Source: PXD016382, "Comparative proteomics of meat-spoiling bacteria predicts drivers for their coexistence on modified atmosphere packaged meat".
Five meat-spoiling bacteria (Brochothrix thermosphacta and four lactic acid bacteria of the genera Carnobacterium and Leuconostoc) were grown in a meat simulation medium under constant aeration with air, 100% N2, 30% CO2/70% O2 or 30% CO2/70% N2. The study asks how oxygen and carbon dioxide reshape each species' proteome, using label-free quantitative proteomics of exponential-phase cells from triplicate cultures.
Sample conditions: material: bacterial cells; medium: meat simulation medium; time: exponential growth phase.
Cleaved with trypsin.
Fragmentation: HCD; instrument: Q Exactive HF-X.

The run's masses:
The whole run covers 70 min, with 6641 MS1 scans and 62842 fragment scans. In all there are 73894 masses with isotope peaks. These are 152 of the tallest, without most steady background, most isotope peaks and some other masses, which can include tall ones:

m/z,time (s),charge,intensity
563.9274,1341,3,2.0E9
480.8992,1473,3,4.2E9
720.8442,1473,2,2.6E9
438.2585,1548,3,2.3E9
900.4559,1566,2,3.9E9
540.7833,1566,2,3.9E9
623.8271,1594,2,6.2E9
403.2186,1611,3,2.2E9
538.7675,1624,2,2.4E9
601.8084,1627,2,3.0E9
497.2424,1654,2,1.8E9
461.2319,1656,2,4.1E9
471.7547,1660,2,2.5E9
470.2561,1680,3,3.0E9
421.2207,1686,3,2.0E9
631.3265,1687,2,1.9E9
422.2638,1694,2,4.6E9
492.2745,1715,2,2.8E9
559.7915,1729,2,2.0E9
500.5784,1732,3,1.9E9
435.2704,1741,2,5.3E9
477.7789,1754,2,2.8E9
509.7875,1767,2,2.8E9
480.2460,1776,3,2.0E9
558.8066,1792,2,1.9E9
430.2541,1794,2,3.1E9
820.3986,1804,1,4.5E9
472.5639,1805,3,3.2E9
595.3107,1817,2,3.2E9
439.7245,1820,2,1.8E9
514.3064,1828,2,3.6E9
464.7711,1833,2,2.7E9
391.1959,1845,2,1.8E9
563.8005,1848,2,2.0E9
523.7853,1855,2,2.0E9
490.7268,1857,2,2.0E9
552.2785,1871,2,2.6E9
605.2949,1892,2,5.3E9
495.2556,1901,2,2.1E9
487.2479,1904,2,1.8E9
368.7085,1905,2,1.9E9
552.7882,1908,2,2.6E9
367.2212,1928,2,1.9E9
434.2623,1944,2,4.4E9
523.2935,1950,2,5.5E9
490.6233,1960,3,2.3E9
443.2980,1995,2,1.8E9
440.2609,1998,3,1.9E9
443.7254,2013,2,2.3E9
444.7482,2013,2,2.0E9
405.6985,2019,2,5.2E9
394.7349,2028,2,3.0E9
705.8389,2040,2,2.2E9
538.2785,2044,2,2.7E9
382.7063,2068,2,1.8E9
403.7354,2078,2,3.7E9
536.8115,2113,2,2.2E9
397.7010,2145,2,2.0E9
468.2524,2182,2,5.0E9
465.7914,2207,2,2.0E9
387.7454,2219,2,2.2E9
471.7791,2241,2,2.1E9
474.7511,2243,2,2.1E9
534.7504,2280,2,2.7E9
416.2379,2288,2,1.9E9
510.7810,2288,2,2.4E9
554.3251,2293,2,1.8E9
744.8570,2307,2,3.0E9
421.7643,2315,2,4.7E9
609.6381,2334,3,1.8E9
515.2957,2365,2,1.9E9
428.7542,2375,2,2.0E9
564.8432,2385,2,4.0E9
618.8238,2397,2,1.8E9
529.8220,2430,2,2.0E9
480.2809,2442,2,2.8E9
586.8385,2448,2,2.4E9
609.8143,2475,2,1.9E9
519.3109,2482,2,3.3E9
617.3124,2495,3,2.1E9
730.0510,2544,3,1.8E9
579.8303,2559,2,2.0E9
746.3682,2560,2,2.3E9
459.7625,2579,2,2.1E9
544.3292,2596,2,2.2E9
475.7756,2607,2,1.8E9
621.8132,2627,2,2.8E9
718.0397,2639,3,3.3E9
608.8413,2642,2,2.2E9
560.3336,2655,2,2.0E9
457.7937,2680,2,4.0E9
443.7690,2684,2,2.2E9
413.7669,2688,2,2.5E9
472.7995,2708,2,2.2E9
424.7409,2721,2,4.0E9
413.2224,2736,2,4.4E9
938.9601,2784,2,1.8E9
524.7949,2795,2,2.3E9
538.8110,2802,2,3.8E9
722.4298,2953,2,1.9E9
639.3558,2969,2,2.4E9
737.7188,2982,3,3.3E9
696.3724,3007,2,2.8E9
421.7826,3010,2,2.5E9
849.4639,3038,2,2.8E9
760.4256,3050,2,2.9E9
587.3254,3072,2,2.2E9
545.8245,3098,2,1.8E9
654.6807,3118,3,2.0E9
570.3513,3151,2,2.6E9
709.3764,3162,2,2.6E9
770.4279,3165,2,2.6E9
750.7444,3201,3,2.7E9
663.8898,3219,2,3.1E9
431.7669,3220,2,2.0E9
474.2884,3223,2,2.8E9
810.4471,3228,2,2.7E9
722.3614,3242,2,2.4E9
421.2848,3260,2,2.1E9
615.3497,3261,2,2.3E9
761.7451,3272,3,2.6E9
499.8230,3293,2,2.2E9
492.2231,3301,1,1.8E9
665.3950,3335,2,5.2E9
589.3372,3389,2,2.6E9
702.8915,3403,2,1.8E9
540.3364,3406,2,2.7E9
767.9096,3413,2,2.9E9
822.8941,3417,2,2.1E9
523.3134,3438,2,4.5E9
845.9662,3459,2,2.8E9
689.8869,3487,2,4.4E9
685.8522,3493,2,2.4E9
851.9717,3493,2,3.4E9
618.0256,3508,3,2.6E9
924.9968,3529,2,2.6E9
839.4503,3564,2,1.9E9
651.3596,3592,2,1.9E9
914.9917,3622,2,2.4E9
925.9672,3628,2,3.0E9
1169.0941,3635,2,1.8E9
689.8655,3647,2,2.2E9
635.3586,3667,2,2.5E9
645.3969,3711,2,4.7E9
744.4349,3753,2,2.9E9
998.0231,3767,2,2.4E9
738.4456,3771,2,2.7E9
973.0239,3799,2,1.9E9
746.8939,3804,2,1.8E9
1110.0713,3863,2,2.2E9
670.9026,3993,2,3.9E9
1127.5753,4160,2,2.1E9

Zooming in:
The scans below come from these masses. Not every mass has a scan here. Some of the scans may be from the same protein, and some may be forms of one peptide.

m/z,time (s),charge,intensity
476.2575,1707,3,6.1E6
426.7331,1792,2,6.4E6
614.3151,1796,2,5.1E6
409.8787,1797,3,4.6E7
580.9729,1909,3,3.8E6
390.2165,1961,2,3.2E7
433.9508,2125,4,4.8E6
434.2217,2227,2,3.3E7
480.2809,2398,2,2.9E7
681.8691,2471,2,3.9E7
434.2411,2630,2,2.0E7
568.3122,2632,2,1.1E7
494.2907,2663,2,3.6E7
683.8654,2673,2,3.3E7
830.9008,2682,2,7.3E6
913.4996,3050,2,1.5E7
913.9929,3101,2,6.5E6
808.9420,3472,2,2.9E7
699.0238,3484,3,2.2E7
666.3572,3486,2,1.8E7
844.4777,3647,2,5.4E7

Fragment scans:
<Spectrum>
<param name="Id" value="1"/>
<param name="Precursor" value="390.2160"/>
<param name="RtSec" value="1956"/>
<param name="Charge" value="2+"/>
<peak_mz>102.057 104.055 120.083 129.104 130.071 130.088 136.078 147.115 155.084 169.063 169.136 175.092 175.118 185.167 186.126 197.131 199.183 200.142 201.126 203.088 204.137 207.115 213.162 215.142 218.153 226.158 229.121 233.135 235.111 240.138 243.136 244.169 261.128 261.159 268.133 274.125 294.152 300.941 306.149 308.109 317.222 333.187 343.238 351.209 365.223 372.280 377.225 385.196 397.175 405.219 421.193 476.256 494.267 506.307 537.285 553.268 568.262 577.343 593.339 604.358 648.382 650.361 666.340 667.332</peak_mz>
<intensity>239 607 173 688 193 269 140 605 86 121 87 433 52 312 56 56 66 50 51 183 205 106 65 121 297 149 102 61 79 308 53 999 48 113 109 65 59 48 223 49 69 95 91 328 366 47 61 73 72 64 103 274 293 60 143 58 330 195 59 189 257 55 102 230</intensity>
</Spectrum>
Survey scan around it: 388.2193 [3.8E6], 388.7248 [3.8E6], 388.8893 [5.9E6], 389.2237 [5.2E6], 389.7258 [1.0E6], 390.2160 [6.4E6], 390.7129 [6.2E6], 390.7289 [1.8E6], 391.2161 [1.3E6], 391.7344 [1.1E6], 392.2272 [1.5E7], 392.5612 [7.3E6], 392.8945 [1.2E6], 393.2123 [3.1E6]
Fragment assignments:
- y1 +K, 147.115
- y2 +P, 244.169
- y3 +V, 343.238
- y4 +Y, 506.307
- y5 +A, 577.343
- y6 +A, 648.382
- b2 +MA, 203.088
- b3 +A, 274.125
- y1-H2O, 129.104
- y1-NH3, 130.088
- y2-H2O, 226.158
- a2, 175.092
- internal AAY, 306.149
- internal AAYV, 405.219
- immonium M, 104.055
- immonium Y, 136.078
Potential peptides:
- MAAYVPK (very strong, 99%)
Likely also present: EGVEFAK (2+, m/z 390.20): y2 218.153, y3 365.223, y4 494.267, y5 593.339, y6 650.361

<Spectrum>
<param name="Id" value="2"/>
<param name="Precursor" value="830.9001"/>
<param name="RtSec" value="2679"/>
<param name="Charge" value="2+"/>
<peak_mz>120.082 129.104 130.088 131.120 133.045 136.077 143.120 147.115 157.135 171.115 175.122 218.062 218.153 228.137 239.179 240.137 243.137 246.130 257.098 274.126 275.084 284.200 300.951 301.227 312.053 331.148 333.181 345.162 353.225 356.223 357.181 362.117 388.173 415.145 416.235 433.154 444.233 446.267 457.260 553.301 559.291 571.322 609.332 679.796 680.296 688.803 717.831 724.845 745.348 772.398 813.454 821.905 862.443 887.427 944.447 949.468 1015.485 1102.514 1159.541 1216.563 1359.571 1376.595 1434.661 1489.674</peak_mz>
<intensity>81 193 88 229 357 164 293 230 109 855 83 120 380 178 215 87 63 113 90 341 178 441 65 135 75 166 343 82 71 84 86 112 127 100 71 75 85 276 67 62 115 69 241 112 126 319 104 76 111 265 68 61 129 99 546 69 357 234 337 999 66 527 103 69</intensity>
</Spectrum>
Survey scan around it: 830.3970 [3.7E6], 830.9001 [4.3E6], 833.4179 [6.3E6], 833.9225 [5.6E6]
Fragment assignments:
- y1 +K, 147.115
- y2 +A, 218.153
- y3 +D, 333.181
- y4 +L, 446.267
- y5 +Y, 609.332
- y6 +Y, 772.398
- y7 +D, 887.427
- y8 +G, 944.447
- y9 +A, 1015.485
- y10 +S, 1102.514
- y11 +G, 1159.541
- y12 +G, 1216.563
- y13 +C(cam), 1376.595
- y13^2+, 688.803
- y14 +I, 1489.674
- y14^2+, 745.348
- b2 +VA, 171.115
- b3 +I, 284.200
- b4 +C(cam), 444.233
- y1-H2O, 129.104
- y1-NH3, 130.088
- y13-NH3, 1359.571
- y13-H2O^2+, 679.796
- a2, 143.120
- a4, 416.235
- internal C(cam)G, 218.062
- internal IC(cam)-CO, 246.130
- internal IC(cam), 274.126
- internal C(cam)GG, 275.084
- internal IC(cam)G, 331.148
- internal AIC(cam), 345.162
- internal C(cam)GGS, 362.117
- internal IC(cam)GG, 388.173
- immonium C(cam), 133.045
- immonium Y, 136.077
- y13-H2O^2+ M+1, 680.296
Potential peptides:
- VAIC(cam)GGSAGDYYLDAK picked at isotope +1 (very strong, 99%)

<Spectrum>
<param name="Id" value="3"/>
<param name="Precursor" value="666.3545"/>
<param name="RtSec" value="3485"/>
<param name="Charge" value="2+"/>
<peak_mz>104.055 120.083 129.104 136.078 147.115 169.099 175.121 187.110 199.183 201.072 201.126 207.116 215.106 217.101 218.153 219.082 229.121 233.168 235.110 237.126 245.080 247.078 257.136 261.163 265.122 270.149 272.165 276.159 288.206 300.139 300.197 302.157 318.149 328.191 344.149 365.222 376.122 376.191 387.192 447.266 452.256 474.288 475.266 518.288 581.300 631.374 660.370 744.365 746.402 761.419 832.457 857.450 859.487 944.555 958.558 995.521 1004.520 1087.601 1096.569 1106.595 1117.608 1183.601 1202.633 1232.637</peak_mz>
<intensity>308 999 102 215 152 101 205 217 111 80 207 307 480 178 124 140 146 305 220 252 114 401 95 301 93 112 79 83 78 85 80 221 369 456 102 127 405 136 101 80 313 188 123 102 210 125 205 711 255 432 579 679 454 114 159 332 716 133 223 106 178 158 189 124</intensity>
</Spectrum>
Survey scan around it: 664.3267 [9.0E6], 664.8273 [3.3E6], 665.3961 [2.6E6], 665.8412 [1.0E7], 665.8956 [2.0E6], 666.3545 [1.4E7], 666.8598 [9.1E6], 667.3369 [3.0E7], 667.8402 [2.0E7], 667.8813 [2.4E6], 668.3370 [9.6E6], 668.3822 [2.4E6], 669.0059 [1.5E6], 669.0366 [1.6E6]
Fragment assignments:
- y1 +K, 147.115
- y2 +A, 218.153
- y3 +F, 365.222
- y4 +S, 452.256
- y5 +E, 581.300
- y6 +Y, 744.365
- y7 +L, 857.450
- y8 +F, 1004.520
- y9 +I, 1117.608
- y10 +D, 1232.637
- b2 +VD, 215.106
- b3 +I, 328.191
- b4 +F, 475.266
- y1-H2O, 129.104
- y2-NH3, 201.126
- a2, 187.110
- a3, 300.197
- a4, 447.266
- internal DIF, 376.191
- immonium F, 120.083
- immonium Y, 136.078
Potential peptides:
- VDIFLYESFAK (very strong, 99%)
Likely also present: FSTYATWWIR (2+, m/z 665.84): y1 175.121, b2 235.110, y2 288.206, y3 474.288, y4 660.370, y5 761.419, y6 832.457, y7 995.521, y8 1096.569, y9 1183.601

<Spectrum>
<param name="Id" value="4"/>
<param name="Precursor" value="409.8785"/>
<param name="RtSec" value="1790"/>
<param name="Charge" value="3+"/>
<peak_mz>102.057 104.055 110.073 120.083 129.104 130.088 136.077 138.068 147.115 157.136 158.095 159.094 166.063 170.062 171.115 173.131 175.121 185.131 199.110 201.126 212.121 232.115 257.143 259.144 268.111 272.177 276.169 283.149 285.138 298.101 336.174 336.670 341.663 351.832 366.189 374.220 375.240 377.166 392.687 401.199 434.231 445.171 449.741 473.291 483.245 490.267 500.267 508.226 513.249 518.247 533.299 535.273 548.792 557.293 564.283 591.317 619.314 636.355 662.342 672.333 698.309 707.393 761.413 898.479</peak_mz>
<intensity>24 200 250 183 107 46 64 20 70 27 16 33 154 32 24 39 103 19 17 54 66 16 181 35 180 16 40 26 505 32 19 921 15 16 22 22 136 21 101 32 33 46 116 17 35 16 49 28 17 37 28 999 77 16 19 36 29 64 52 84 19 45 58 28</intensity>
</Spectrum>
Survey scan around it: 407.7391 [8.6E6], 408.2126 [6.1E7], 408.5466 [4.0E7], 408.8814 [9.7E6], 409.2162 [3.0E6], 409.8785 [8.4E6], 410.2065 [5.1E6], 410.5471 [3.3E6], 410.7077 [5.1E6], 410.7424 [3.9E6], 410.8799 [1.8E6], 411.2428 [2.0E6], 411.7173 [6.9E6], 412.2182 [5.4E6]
Fragment assignments:
- y1 +K, 147.115
- y4 +SAE, 434.231
- y5 +V, 533.299
- y6 +E, 662.342
- y7 +V, 761.413
- y8 +H, 898.479
- y8^2+, 449.741
- y9^2+ +T, 500.267
- y10^2+ +P, 548.792
- y1-H2O, 129.104
- y1-NH3, 130.088
- immonium E, 102.057
- immonium M, 104.055
- immonium H, 110.073
Potential peptides:
- MPTHVEVSAEK (very strong, 99%)

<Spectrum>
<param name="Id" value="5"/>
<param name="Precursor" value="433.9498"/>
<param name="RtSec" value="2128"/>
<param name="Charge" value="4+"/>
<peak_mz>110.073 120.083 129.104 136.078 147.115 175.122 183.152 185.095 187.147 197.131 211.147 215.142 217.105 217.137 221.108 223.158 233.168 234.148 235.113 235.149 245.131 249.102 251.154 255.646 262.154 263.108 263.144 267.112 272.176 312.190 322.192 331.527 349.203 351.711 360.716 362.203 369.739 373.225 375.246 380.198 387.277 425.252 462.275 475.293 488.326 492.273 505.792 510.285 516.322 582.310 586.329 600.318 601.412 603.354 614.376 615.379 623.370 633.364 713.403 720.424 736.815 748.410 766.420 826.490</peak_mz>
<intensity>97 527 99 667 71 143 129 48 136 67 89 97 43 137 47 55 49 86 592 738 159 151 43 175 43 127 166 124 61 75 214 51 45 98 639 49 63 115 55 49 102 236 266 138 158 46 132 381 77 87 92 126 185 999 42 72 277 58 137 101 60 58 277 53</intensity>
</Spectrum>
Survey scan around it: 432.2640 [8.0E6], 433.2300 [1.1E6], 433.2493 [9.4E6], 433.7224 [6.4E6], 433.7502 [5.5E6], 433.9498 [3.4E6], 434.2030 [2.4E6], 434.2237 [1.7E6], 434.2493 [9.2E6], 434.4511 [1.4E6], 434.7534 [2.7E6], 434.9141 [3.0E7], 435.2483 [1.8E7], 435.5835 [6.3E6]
Fragment assignments:
- y1 +R, 175.122
- y2 +F, 322.192
- y12^2+, 736.815
- a2, 233.168
- immonium H, 110.073
- immonium F, 120.083
Potential peptides:
- LFDETHEHETGDFR (weak, 60%)

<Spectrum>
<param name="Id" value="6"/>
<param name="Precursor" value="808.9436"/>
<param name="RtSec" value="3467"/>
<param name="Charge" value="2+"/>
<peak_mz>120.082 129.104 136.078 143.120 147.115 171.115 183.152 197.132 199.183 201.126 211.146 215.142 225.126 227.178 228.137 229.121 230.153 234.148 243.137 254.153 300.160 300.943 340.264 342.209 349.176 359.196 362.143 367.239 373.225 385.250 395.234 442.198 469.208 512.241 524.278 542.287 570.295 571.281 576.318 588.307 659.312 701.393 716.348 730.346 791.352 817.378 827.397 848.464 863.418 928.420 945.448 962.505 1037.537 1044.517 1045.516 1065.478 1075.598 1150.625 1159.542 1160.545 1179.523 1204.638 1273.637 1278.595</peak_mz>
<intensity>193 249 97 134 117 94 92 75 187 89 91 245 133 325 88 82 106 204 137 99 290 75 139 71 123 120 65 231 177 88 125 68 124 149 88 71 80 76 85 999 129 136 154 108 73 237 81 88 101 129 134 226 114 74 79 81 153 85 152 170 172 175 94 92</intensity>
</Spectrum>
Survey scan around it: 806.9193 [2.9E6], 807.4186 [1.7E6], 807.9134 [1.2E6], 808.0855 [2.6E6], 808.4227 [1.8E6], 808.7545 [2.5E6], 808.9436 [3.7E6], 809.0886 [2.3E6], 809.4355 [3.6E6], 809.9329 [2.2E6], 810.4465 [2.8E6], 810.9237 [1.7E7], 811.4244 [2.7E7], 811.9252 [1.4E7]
Fragment assignments:
- y1 +K, 147.115
- y5, 588.307
- y6 +I, 701.393
- y7 +F, 848.464
- y8 +N, 962.505
- y9 +I, 1075.598
- y10 +E, 1204.638
- b2 +EL, 243.137
- b3 +G, 300.160
- b5 +IE, 542.287
- y1-H2O, 129.104
- y5-H2O, 570.295
- y5-NH3, 571.281
- b2-H2O, 225.126
- b4-H2O, 395.234
- b5-H2O, 524.278
- a2, 215.142
- internal PTNE, 442.198
- immonium F, 120.082
Potential peptides:
- ELGIEINFIPTNEK (very strong, 99%)
Likely also present: TKEPGAGGEPLLLDVQSAFYDSK (3+, m/z 808.09): b2 230.153, y2 234.148, y3 349.176, b3 359.196, y4 512.241, y5 659.312, y6 730.346, y7 817.378, b9 827.397, y8 945.448, b11 1037.537, y9 1044.517, b12 1150.625, y10 1159.542

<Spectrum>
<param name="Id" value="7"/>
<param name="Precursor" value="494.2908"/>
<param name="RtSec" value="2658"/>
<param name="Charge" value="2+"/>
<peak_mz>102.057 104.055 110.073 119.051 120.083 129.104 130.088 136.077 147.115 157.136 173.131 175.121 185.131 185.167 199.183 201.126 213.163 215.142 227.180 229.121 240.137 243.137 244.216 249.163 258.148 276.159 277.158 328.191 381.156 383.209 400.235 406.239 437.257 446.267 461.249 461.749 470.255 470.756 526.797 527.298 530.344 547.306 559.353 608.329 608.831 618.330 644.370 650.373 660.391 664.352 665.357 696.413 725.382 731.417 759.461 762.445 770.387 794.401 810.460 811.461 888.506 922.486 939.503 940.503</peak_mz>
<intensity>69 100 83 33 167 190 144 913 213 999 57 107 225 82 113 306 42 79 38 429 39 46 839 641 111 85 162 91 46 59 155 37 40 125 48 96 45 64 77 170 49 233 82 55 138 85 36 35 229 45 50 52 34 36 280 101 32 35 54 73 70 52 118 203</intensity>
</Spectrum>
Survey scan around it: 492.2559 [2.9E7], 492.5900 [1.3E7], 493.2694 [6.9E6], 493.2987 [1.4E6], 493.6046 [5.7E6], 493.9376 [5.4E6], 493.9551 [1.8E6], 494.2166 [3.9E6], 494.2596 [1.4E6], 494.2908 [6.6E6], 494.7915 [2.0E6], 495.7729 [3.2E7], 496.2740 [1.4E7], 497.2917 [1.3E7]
Fragment assignments:
- y1 +R, 175.121
- y3 +PQ, 400.235
- y4 +F, 547.306
- y5 +I, 660.391
- y6 +V, 759.461
- y7 +E, 888.506
- b2 +VE, 229.121
- b3 +V, 328.191
- y3-NH3, 383.209
- a2, 201.126
- immonium E, 102.057
- immonium F, 120.083
Potential peptides:
- VEVIFPQR (very strong, 99%)

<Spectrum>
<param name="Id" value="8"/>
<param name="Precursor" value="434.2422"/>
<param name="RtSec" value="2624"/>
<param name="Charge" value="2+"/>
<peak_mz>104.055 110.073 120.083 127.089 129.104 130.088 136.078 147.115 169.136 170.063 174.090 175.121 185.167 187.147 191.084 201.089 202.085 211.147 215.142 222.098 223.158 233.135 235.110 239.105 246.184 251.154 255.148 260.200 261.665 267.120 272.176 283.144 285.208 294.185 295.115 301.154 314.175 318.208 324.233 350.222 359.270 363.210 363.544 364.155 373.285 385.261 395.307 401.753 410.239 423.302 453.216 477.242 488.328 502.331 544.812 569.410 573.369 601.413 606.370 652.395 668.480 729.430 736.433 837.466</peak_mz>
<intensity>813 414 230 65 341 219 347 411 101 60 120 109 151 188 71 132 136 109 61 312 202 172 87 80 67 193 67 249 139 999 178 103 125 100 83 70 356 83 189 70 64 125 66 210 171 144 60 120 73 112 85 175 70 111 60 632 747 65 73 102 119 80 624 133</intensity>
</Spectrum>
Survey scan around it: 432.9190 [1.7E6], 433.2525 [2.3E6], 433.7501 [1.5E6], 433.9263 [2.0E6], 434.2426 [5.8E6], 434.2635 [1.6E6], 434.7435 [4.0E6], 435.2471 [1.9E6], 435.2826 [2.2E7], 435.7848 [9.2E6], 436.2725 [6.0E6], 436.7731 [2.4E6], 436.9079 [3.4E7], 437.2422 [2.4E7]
Fragment assignments:
- y1 +K, 147.115
- y2 +L, 260.200
- y3 +L, 373.285
- y4 +E, 502.331
- y5 +A, 573.369
- y6 +Y, 736.433
- b2 +MY, 295.115
- y1-H2O, 129.104
- y1-NH3, 130.088
- a2, 267.120
- internal AEL, 314.175
- internal YAE, 364.155
- internal YAEL, 477.242
- immonium M, 104.055
- immonium Y, 136.078
Potential peptides:
- MYAELLK (very strong, 99%)

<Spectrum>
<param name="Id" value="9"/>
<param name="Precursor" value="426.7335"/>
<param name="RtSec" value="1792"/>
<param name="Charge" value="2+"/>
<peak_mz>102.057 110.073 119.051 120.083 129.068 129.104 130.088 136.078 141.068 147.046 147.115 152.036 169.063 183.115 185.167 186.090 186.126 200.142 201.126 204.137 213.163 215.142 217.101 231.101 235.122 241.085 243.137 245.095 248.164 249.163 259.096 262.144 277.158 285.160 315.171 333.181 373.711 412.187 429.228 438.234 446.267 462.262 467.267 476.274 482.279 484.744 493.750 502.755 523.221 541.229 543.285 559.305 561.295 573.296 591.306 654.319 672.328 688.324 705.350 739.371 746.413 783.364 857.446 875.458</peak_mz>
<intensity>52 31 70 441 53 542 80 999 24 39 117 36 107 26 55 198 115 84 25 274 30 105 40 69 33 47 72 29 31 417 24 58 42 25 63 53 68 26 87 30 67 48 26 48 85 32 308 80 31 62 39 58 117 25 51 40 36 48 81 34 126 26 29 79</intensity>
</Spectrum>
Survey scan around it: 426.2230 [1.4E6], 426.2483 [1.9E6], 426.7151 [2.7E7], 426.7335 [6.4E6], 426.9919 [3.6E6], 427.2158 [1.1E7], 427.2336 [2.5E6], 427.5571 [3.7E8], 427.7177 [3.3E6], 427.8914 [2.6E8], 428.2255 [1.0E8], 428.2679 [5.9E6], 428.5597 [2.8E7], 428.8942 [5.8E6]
Fragment assignments:
- y1 +K, 147.115
- y2 +D, 262.144
- y3 +A, 333.181
- y4 +I, 446.267
- y5 +D, 561.295
- y1-H2O, 129.104
- y1-NH3, 130.088
- y3-H2O, 315.171
- y5-H2O, 543.285
- immonium Y, 136.078
Potential peptides:
- YKDIADK (very strong, 99%)

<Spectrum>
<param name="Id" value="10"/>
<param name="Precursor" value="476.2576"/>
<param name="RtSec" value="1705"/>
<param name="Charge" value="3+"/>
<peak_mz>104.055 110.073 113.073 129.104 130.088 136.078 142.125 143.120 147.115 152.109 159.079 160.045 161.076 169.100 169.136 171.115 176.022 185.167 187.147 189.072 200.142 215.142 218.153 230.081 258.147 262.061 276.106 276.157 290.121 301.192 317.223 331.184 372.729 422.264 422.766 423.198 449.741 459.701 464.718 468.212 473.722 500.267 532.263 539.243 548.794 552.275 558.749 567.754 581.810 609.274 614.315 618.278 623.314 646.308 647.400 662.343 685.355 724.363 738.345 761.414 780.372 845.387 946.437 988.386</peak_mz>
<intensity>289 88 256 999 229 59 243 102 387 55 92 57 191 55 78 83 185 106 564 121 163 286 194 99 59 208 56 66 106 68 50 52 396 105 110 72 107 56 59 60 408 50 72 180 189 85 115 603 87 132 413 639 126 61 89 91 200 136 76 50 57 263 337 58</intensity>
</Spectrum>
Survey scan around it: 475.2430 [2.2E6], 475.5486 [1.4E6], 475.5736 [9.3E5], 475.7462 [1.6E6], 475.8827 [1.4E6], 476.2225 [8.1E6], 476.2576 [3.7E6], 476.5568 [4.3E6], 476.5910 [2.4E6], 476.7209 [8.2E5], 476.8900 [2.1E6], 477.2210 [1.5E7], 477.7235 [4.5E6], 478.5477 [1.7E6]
Relative to scan 4, the neutral mass is about 199.14 Da heavier. The peaks in common include that scan's y1, y6, y7, y8^2+, y9^2+ and y10^2+.
Fragment assignments:
- y1 +K, 147.115
- y2 +E, 276.157
- y6, 662.343
- y7 +V, 761.414
- y8^2+ +H, 449.741
- y9^2+ +T, 500.267
- y10^2+ +P, 548.794
- y11^2+ +M, 614.315
- b2 +AK, 200.142
- b3 +M, 331.184
- y1-H2O, 129.104
- y1-NH3, 130.088
- y2-H2O, 258.147
- immonium M, 104.055
- immonium H, 110.073
Potential peptides:
- AKMPTHVEVSAEK (very strong, 99%)

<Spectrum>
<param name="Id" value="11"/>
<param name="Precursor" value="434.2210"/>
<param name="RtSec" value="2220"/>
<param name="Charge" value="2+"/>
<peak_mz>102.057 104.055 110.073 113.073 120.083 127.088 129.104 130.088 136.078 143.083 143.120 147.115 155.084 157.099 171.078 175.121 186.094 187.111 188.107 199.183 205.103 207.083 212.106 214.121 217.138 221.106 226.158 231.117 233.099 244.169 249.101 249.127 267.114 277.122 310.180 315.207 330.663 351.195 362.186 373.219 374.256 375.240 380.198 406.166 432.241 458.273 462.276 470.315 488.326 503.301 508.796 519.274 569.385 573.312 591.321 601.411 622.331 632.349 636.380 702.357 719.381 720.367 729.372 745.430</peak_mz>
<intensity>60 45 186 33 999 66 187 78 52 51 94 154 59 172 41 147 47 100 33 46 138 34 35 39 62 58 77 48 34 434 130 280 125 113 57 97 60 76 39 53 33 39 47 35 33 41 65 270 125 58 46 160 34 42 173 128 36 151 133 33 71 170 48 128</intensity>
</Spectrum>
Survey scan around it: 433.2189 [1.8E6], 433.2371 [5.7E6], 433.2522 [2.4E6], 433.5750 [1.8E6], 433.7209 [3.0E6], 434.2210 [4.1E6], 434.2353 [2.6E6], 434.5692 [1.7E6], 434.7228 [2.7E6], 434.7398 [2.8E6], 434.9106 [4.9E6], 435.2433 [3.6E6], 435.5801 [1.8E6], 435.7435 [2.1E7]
Fragment assignments:
- y1 +K, 147.115
- y2 +P, 244.169
- y3 +A, 315.207
- y4 +F, 462.276
- y5 +E, 591.321
- y6 +E, 720.367
- b2 +FE, 277.122
- b3 +E, 406.166
- y1-H2O, 129.104
- y1-NH3, 130.088
- y2-H2O, 226.158
- y5-H2O, 573.312
- y6-H2O, 702.357
- a2, 249.127
- immonium E, 102.057
- immonium F, 120.083
Potential peptides:
- FEEFAPK (very strong, 99%)
Likely also present: NTATGILEEAKR (3+, m/z 434.91): y1 175.121, y3 374.256, y4 503.301, y5 632.349, y6 745.430

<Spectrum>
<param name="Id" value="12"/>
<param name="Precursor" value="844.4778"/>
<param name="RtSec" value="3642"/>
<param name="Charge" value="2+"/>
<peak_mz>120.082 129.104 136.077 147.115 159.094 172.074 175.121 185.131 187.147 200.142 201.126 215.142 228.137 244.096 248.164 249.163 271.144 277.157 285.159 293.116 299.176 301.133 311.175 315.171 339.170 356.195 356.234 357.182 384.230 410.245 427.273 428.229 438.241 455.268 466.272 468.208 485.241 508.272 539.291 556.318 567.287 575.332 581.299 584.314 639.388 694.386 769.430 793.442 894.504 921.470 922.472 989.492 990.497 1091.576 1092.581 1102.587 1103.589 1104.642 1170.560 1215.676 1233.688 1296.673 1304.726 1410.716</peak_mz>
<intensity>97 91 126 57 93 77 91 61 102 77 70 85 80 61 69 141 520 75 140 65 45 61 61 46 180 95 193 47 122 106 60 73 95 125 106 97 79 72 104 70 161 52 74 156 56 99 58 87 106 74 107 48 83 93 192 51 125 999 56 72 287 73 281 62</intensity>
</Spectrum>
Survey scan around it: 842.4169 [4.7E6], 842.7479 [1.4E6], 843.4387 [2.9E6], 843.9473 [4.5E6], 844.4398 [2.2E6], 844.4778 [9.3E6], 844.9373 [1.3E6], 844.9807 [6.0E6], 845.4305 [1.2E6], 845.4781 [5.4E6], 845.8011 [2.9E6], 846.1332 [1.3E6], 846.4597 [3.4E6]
Fragment assignments:
- y1 +K, 147.115
- y2 +T, 248.164
- y4 +FA, 466.272
- y5 +D, 581.299
- y6 +L, 694.386
- y8 +TV, 894.504
- y10 +PI, 1104.642
- y11 +E, 1233.688
- y12 +A, 1304.726
- b3 +VGN, 271.144
- b4 +L, 384.230
- b5 +A, 455.268
- b6 +E, 584.314
- y11-H2O, 1215.676
- b5-NH3, 438.241
- b6-NH3, 567.287
- a2, 129.104
- a4, 356.234
- a5, 427.273
- a6, 556.318
- internal GN, 172.074
- internal LA, 185.131
- internal IT-CO, 187.147
- internal NL-CO, 200.142
- internal TV, 201.126
- internal IT, 215.142
- internal NL, 228.137
- internal GNL, 285.159
- internal NLA, 299.176
- internal GNLA, 356.195
- immonium F, 120.082
Potential peptides:
- VGNLAEPITVLDFATK (very strong, 99%)

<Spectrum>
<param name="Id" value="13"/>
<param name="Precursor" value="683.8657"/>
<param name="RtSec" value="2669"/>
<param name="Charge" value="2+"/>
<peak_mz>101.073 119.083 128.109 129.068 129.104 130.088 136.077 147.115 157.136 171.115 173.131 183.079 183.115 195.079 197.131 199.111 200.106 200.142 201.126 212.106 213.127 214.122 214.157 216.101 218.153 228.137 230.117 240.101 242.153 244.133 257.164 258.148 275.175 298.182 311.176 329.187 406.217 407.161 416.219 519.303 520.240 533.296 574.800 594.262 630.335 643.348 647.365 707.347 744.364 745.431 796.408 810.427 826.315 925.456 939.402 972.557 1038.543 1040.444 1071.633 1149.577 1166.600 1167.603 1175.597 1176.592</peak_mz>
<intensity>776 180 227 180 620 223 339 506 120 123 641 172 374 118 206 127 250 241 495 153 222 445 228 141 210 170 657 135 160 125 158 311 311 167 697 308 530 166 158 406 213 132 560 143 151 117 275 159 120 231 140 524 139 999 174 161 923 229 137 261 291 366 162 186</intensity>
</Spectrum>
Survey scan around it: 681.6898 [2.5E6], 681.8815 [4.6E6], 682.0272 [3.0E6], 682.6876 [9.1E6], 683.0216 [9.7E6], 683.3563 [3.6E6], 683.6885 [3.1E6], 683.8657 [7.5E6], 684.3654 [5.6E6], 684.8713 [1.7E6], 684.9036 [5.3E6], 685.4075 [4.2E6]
Fragment assignments:
- y1 +K, 147.115
- y2 +Q, 275.175
- y3 +M, 406.217
- y4 +L, 519.303
- y5 +Q, 647.365
- y6 +Y, 810.427
- y7 +D, 925.456
- y8 +L, 1038.543
- y9 +Q, 1166.600
- b2 +VT, 201.126
- b3 +Q, 329.187
- y1-H2O, 129.104
- y1-NH3, 130.088
- y2-H2O, 257.164
- y2-NH3, 258.148
- y5-NH3, 630.335
- y9-NH3, 1149.577
- y9-H2O^2+, 574.800
- b2-H2O, 183.115
- b3-H2O, 311.176
- a2, 173.131
- internal TQ-H2O, 212.106
- internal QL-CO, 214.157
- internal TQ, 230.117
- internal QL, 242.153
- internal DYQ, 407.161
- immonium Q, 101.073
- immonium Y, 136.077
- y9 M+1, 1167.603
Potential peptides:
- VTQLDYQLMQK (very strong, 99%)

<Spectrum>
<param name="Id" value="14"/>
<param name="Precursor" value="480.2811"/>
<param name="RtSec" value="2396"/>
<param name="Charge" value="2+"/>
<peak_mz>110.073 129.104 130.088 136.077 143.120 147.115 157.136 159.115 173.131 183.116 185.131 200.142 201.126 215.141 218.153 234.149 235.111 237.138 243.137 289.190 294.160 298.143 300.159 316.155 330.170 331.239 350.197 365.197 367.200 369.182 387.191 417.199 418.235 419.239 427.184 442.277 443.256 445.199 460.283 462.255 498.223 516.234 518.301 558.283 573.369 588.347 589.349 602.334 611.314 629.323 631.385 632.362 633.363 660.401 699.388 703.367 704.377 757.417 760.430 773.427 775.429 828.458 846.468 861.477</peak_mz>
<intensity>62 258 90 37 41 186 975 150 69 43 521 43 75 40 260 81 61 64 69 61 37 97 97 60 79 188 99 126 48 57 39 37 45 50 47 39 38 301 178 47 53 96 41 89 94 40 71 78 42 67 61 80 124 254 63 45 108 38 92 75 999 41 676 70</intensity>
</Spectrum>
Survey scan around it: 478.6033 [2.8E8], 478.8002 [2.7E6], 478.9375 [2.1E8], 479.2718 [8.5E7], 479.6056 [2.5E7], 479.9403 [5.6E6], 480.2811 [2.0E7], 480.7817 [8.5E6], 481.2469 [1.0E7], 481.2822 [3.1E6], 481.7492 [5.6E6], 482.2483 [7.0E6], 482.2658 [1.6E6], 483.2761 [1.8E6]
Fragment assignments:
- y1 +K, 147.115
- y2 +A, 218.153
- y3 +I, 331.239
- y4 +E, 460.283
- y5 +I, 573.369
- y6 +S, 660.401
- y7 +D, 775.429
- y8 +A, 846.468
- b2 +LA, 185.131
- b3 +D, 300.159
- b4 +S, 387.191
- b6 +IE, 629.323
- y1-H2O, 129.104
- y1-NH3, 130.088
- y2-H2O, 200.142
- y2-NH3, 201.126
- y4-H2O, 442.277
- y4-NH3, 443.256
- y7-H2O, 757.417
- y8-H2O, 828.458
- b4-H2O, 369.182
- b6-H2O, 611.314
- a2, 157.136
- internal IE-CO, 215.141
- internal IE, 243.137
- internal DSI-H2O, 298.143
- internal DSI, 316.155
- internal SIE, 330.170
- internal DSIE, 445.199
Potential peptides:
- LADSIEIAK (very strong, 99%)

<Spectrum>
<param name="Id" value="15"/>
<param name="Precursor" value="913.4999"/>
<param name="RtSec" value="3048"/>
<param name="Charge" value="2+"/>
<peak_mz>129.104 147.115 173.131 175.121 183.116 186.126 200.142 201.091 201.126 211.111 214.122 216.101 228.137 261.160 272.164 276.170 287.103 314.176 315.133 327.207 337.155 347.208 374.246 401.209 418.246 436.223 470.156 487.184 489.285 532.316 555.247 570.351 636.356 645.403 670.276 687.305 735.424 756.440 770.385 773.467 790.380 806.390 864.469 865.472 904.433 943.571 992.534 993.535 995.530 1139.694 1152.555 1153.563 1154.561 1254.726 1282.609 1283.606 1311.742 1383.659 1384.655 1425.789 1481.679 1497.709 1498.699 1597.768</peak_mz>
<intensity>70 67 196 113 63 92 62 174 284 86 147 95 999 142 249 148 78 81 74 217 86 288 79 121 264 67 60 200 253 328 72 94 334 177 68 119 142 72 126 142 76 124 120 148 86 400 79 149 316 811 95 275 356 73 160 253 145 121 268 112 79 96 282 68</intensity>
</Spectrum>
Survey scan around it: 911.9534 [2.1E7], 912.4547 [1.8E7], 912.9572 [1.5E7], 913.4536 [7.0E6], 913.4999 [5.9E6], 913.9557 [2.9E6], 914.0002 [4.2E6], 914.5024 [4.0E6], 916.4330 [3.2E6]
Fragment assignments:
- y1 +K, 147.115
- y2 +N, 261.160
- y3 +L, 374.246
- y5 +GT, 532.316
- y6 +I, 645.403
- y7 +Q, 773.467
- y9 +GL, 943.571
- y11 +PV, 1139.694
- y11^2+, 570.351
- y12 +D, 1254.726
- y13 +G, 1311.742
- y14 +N, 1425.789
- b2 +SL, 201.126
- b3 +A, 272.164
- b4 +E, 401.209
- b7 +NGD, 687.305
- y1-H2O, 129.104
- y7-NH3, 756.440
- b2-H2O, 183.116
- b6-NH3, 555.247
- b7-NH3, 670.276
- a2, 173.131
- internal NGD, 287.103
- internal LAE, 314.176
- internal AEN, 315.133
Potential peptides:
- SLAENGDPVGLQIGTLNK (very strong, 99%)
Likely also present: INVNTEC(cam)QEVFAAATR (2+, m/z 911.95): y1 175.121, b2 228.137, y2 276.170, b3 327.207, y3 347.208, y4 418.246, y5 489.285, y6 636.356, y7 735.424, y8 864.469, y9 992.534

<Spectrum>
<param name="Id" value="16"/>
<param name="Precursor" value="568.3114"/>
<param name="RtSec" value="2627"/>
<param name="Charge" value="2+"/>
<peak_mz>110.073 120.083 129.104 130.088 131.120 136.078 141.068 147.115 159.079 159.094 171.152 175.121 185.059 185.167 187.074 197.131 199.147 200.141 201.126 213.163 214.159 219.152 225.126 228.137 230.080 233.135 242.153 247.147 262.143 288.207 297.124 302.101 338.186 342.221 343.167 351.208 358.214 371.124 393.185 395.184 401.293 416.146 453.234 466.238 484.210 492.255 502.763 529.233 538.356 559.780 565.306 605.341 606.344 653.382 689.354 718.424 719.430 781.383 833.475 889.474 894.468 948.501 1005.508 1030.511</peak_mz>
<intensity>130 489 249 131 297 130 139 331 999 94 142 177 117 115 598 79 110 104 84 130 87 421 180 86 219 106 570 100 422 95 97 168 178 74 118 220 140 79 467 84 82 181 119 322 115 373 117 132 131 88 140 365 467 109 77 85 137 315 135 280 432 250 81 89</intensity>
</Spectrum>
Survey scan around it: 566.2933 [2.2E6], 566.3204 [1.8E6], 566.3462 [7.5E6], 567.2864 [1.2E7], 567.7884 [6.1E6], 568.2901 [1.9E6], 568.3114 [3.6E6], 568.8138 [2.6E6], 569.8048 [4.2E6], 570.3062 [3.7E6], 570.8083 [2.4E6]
Fragment assignments:
- y1 +K, 147.115
- y3 +GF, 351.208
- y4 +N(deam), 466.238
- y5 +V, 565.306
- y7 +SE, 781.383
- y8 +I, 894.468
- b2 +IQ, 242.153
- y1-H2O, 129.104
- y1-NH3, 130.088
- y9-NH3, 1005.508
- y9-H2O^2+, 502.763
- b2-NH3, 225.126
- a2, 214.159
- immonium F, 120.083
Potential peptides:
- IQISEVN(deam)GFK (very strong, 99%)

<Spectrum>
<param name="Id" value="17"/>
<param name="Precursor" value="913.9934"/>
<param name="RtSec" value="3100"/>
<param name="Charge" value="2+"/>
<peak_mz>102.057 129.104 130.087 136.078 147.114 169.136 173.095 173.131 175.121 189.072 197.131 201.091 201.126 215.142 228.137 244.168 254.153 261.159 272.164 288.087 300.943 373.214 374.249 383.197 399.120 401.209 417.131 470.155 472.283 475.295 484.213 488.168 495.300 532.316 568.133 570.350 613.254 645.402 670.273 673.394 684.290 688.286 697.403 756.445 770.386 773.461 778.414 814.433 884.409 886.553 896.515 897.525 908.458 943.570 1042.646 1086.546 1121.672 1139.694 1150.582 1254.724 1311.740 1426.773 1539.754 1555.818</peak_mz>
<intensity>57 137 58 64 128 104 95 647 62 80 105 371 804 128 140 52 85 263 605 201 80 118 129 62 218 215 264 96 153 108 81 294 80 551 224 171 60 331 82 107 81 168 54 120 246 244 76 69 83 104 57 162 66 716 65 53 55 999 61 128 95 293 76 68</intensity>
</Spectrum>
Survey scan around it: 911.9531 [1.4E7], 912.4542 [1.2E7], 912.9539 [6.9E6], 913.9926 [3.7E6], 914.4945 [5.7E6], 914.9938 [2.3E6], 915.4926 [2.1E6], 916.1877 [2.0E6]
Compared with scan 15, this peptide measures about 0.99 Da heavier. Shared peaks include scan 15's y5, y6, y7, y9, y11, y11^2+, y12 and y13. Shifted by that mass: that scan's b7 to 688.286, y14 to 1426.773.
Fragment assignments:
- y1 +K, 147.114
- y2 +N, 261.159
- y4 +TL, 475.295
- y5 +G, 532.316
- y6 +I, 645.402
- y7 +Q, 773.461
- y8 +L, 886.553
- y9 +G, 943.570
- y9^2+, 472.283
- y10 +V, 1042.646
- y11 +P, 1139.694
- y11^2+, 570.350
- y12 +D, 1254.724
- y13 +G, 1311.740
- y14 +N(deam), 1426.773
- y15 +E, 1555.818
- y15^2+, 778.414
- b2 +SL, 201.126
- b3 +A, 272.164
- b4 +E, 401.209
- b7 +N(deam)GD, 688.286
- b9 +PV, 884.409
- y1-H2O, 129.104
- y1-NH3, 130.087
- b3-H2O, 254.153
- b4-H2O, 383.197
- b7-H2O, 670.273
- a2, 173.131
- a3, 244.168
- a4, 373.214
- internal PV-CO, 169.136
- internal AE-CO, 173.095
- internal PV, 197.131
- internal AE, 201.091
- internal TL, 215.142
- internal LN, 228.137
- internal N(deam)GD, 288.087
- internal EN(deam)GD, 417.131
- internal PVGLQ, 495.300
- immonium E, 102.057
Potential peptides:
- SLAEN(deam)GDPVGLQIGTLNK (very strong, 99%)

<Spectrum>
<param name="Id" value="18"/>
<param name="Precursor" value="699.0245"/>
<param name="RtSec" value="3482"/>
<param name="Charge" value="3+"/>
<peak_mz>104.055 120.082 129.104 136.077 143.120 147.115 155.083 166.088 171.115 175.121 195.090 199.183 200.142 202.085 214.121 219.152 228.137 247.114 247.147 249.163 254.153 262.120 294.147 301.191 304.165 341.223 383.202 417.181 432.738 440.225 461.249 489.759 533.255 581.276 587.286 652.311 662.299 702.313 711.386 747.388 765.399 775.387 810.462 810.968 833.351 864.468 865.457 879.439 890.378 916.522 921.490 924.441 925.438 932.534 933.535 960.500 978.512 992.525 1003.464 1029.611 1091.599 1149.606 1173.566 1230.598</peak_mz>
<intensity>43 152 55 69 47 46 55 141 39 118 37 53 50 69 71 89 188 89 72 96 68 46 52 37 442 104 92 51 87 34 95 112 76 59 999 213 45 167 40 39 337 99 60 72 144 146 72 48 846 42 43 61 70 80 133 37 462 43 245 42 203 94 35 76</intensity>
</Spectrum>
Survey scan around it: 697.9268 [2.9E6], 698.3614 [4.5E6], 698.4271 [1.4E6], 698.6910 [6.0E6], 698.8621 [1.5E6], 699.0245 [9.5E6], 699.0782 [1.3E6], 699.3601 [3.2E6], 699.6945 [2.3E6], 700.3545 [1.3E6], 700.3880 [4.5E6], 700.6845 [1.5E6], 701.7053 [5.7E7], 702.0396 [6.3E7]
Fragment assignments:
- y1 +R, 175.121
- y2 +E, 304.165
- y5 +PAD, 587.286
- y5^2+, 294.147
- y6 +D, 702.313
- y7 +M, 833.351
- y7^2+, 417.181
- y8 +G, 890.378
- y9 +L, 1003.464
- y11 +GL, 1173.566
- y12 +G, 1230.598
- b2 +GH, 195.090
- b6, 581.276
- b7 +A, 652.311
- b8 +L, 765.399
- b8^2+, 383.202
- b9 +V, 864.468
- b9^2+, 432.738
- b10 +G, 921.490
- b10^2+, 461.249
- b11 +G, 978.512
- b11^2+, 489.759
- b12 +L, 1091.599
- b8-H2O, 747.388
- b11-H2O, 960.500
- internal GL-CO, 143.120
- internal GL, 171.115
- internal VGG, 214.121
- internal GGL, 228.137
- internal ALVG, 341.223
- immonium M, 104.055
Potential peptides:
- GHGTDIALVGGLLGMDPADER picked at isotope +1 (very strong, 99%)

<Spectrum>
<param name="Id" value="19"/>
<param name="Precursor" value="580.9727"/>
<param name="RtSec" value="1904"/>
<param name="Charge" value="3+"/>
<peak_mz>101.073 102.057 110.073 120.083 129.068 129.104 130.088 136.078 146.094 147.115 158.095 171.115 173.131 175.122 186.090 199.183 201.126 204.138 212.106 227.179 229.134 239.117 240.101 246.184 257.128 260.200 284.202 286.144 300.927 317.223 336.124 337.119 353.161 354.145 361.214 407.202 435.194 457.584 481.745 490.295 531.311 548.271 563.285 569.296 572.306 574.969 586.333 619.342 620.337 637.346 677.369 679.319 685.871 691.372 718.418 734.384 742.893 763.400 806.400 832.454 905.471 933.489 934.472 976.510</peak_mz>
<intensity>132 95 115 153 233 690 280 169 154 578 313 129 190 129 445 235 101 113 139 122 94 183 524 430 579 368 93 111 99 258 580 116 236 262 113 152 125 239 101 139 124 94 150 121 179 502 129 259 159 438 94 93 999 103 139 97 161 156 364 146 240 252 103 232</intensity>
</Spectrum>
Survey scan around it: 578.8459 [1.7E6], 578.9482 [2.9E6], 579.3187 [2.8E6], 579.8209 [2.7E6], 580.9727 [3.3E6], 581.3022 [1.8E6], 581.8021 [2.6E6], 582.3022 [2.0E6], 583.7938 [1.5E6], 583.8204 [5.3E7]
Fragment assignments:
- y1 +K, 147.115
- y2 +L, 260.200
- y4 +TE, 490.295
- y5 +E, 619.342
- y7 +NV, 832.454
- y11^2+, 637.346
- y12^2+ +P, 685.871
- y12^3+, 457.584
- y13^2+ +N, 742.893
- b2 +QQ, 257.128
- y1-H2O, 129.104
- y1-NH3, 130.088
- y13-NH3^2+, 734.384
- b2-H2O, 239.117
- b2-NH3, 240.101
- b3-H2O, 353.161
- b3-NH3, 354.145
- a1, 101.073
- a2, 229.134
- p-H2O^3+, 574.969
- internal NP, 212.106
- immonium E, 102.057
Potential peptides:
- QQNPPDKTNVETELK (very strong, 99%)

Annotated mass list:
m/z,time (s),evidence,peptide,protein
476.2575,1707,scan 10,AKMPTHVEVSAEK,mRNA interferase (A0AAW9K1G9)
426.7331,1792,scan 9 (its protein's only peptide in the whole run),YKDIADK,Terminase small subunit (A0AB35FYB2) (rests on one peptide)
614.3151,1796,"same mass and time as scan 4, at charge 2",MPTHVEVSAEK,mRNA interferase (A0AAW9K1G9)
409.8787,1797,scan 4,MPTHVEVSAEK,mRNA interferase (A0AAW9K1G9)
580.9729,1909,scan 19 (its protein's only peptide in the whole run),QQNPPDKTNVETELK,GH25 family lysozyme (A0AAW9K5Y8) (rests on one peptide)
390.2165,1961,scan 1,MAAYVPK,GTP cyclohydrolase 1 type 2 homolog (A0AAW9JWE0)
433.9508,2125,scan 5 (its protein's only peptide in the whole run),LFDETHEHETGDFR (uncertain),"Uncharacterized protein (A0AAW9JQP5), if the peptide is right (rests on one peptide)"
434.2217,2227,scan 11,FEEFAPK,GTP cyclohydrolase 1 type 2 homolog (A0AAW9JWE0)
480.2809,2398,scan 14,LADSIEIAK,sdaAB
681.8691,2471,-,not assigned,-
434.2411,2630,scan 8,MYAELLK,GTP cyclohydrolase 1 type 2 homolog (A0AAW9JWE0)
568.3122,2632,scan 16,IQISEVN(deam)GFK,sdaAB
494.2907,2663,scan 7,VEVIFPQR,GTP cyclohydrolase 1 type 2 homolog (A0AAW9JWE0)
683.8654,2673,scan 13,VTQLDYQLMQK,mRNA interferase (A0AAW9K1G9)
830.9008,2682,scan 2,VAIC(cam)GGSAGDYYLDAK picked at isotope +1,GTP cyclohydrolase 1 type 2 homolog (A0AAW9JWE0)
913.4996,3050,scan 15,SLAENGDPVGLQIGTLNK,GTP cyclohydrolase 1 type 2 homolog (A0AAW9JWE0)
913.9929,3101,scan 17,SLAEN(deam)GDPVGLQIGTLNK,GTP cyclohydrolase 1 type 2 homolog (A0AAW9JWE0)
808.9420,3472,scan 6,ELGIEINFIPTNEK,sdaAB
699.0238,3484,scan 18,GHGTDIALVGGLLGMDPADER picked at isotope +1,sdaAB
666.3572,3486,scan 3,VDIFLYESFAK,sdaAB
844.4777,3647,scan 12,VGNLAEPITVLDFATK,GTP cyclohydrolase 1 type 2 homolog (A0AAW9JWE0)

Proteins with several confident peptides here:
- Scans 1, 2, 7, 8, 11, 12, 15 and 17: 7 peptides of GTP cyclohydrolase 1 type 2 homolog (RAK27_04765, A0AAW9JWE0). These scans cover residues 13-37, 87-93, 139-145, 204-211, 248-263 and 287-302 of its 374 residues.
- Scans 3, 6, 14, 16 and 18: 5 peptides of L-serine deaminase (sdaAB, A0AAW9K6S1). These scans cover residues 45-55, 59-102 and 132-141 of its 221 residues.
- Scans 4, 10 and 13: 3 peptides of mRNA interferase (RAK27_03070, A0AAW9K1G9). These scans cover residues 53-65 and 91-101 of its 116 residues.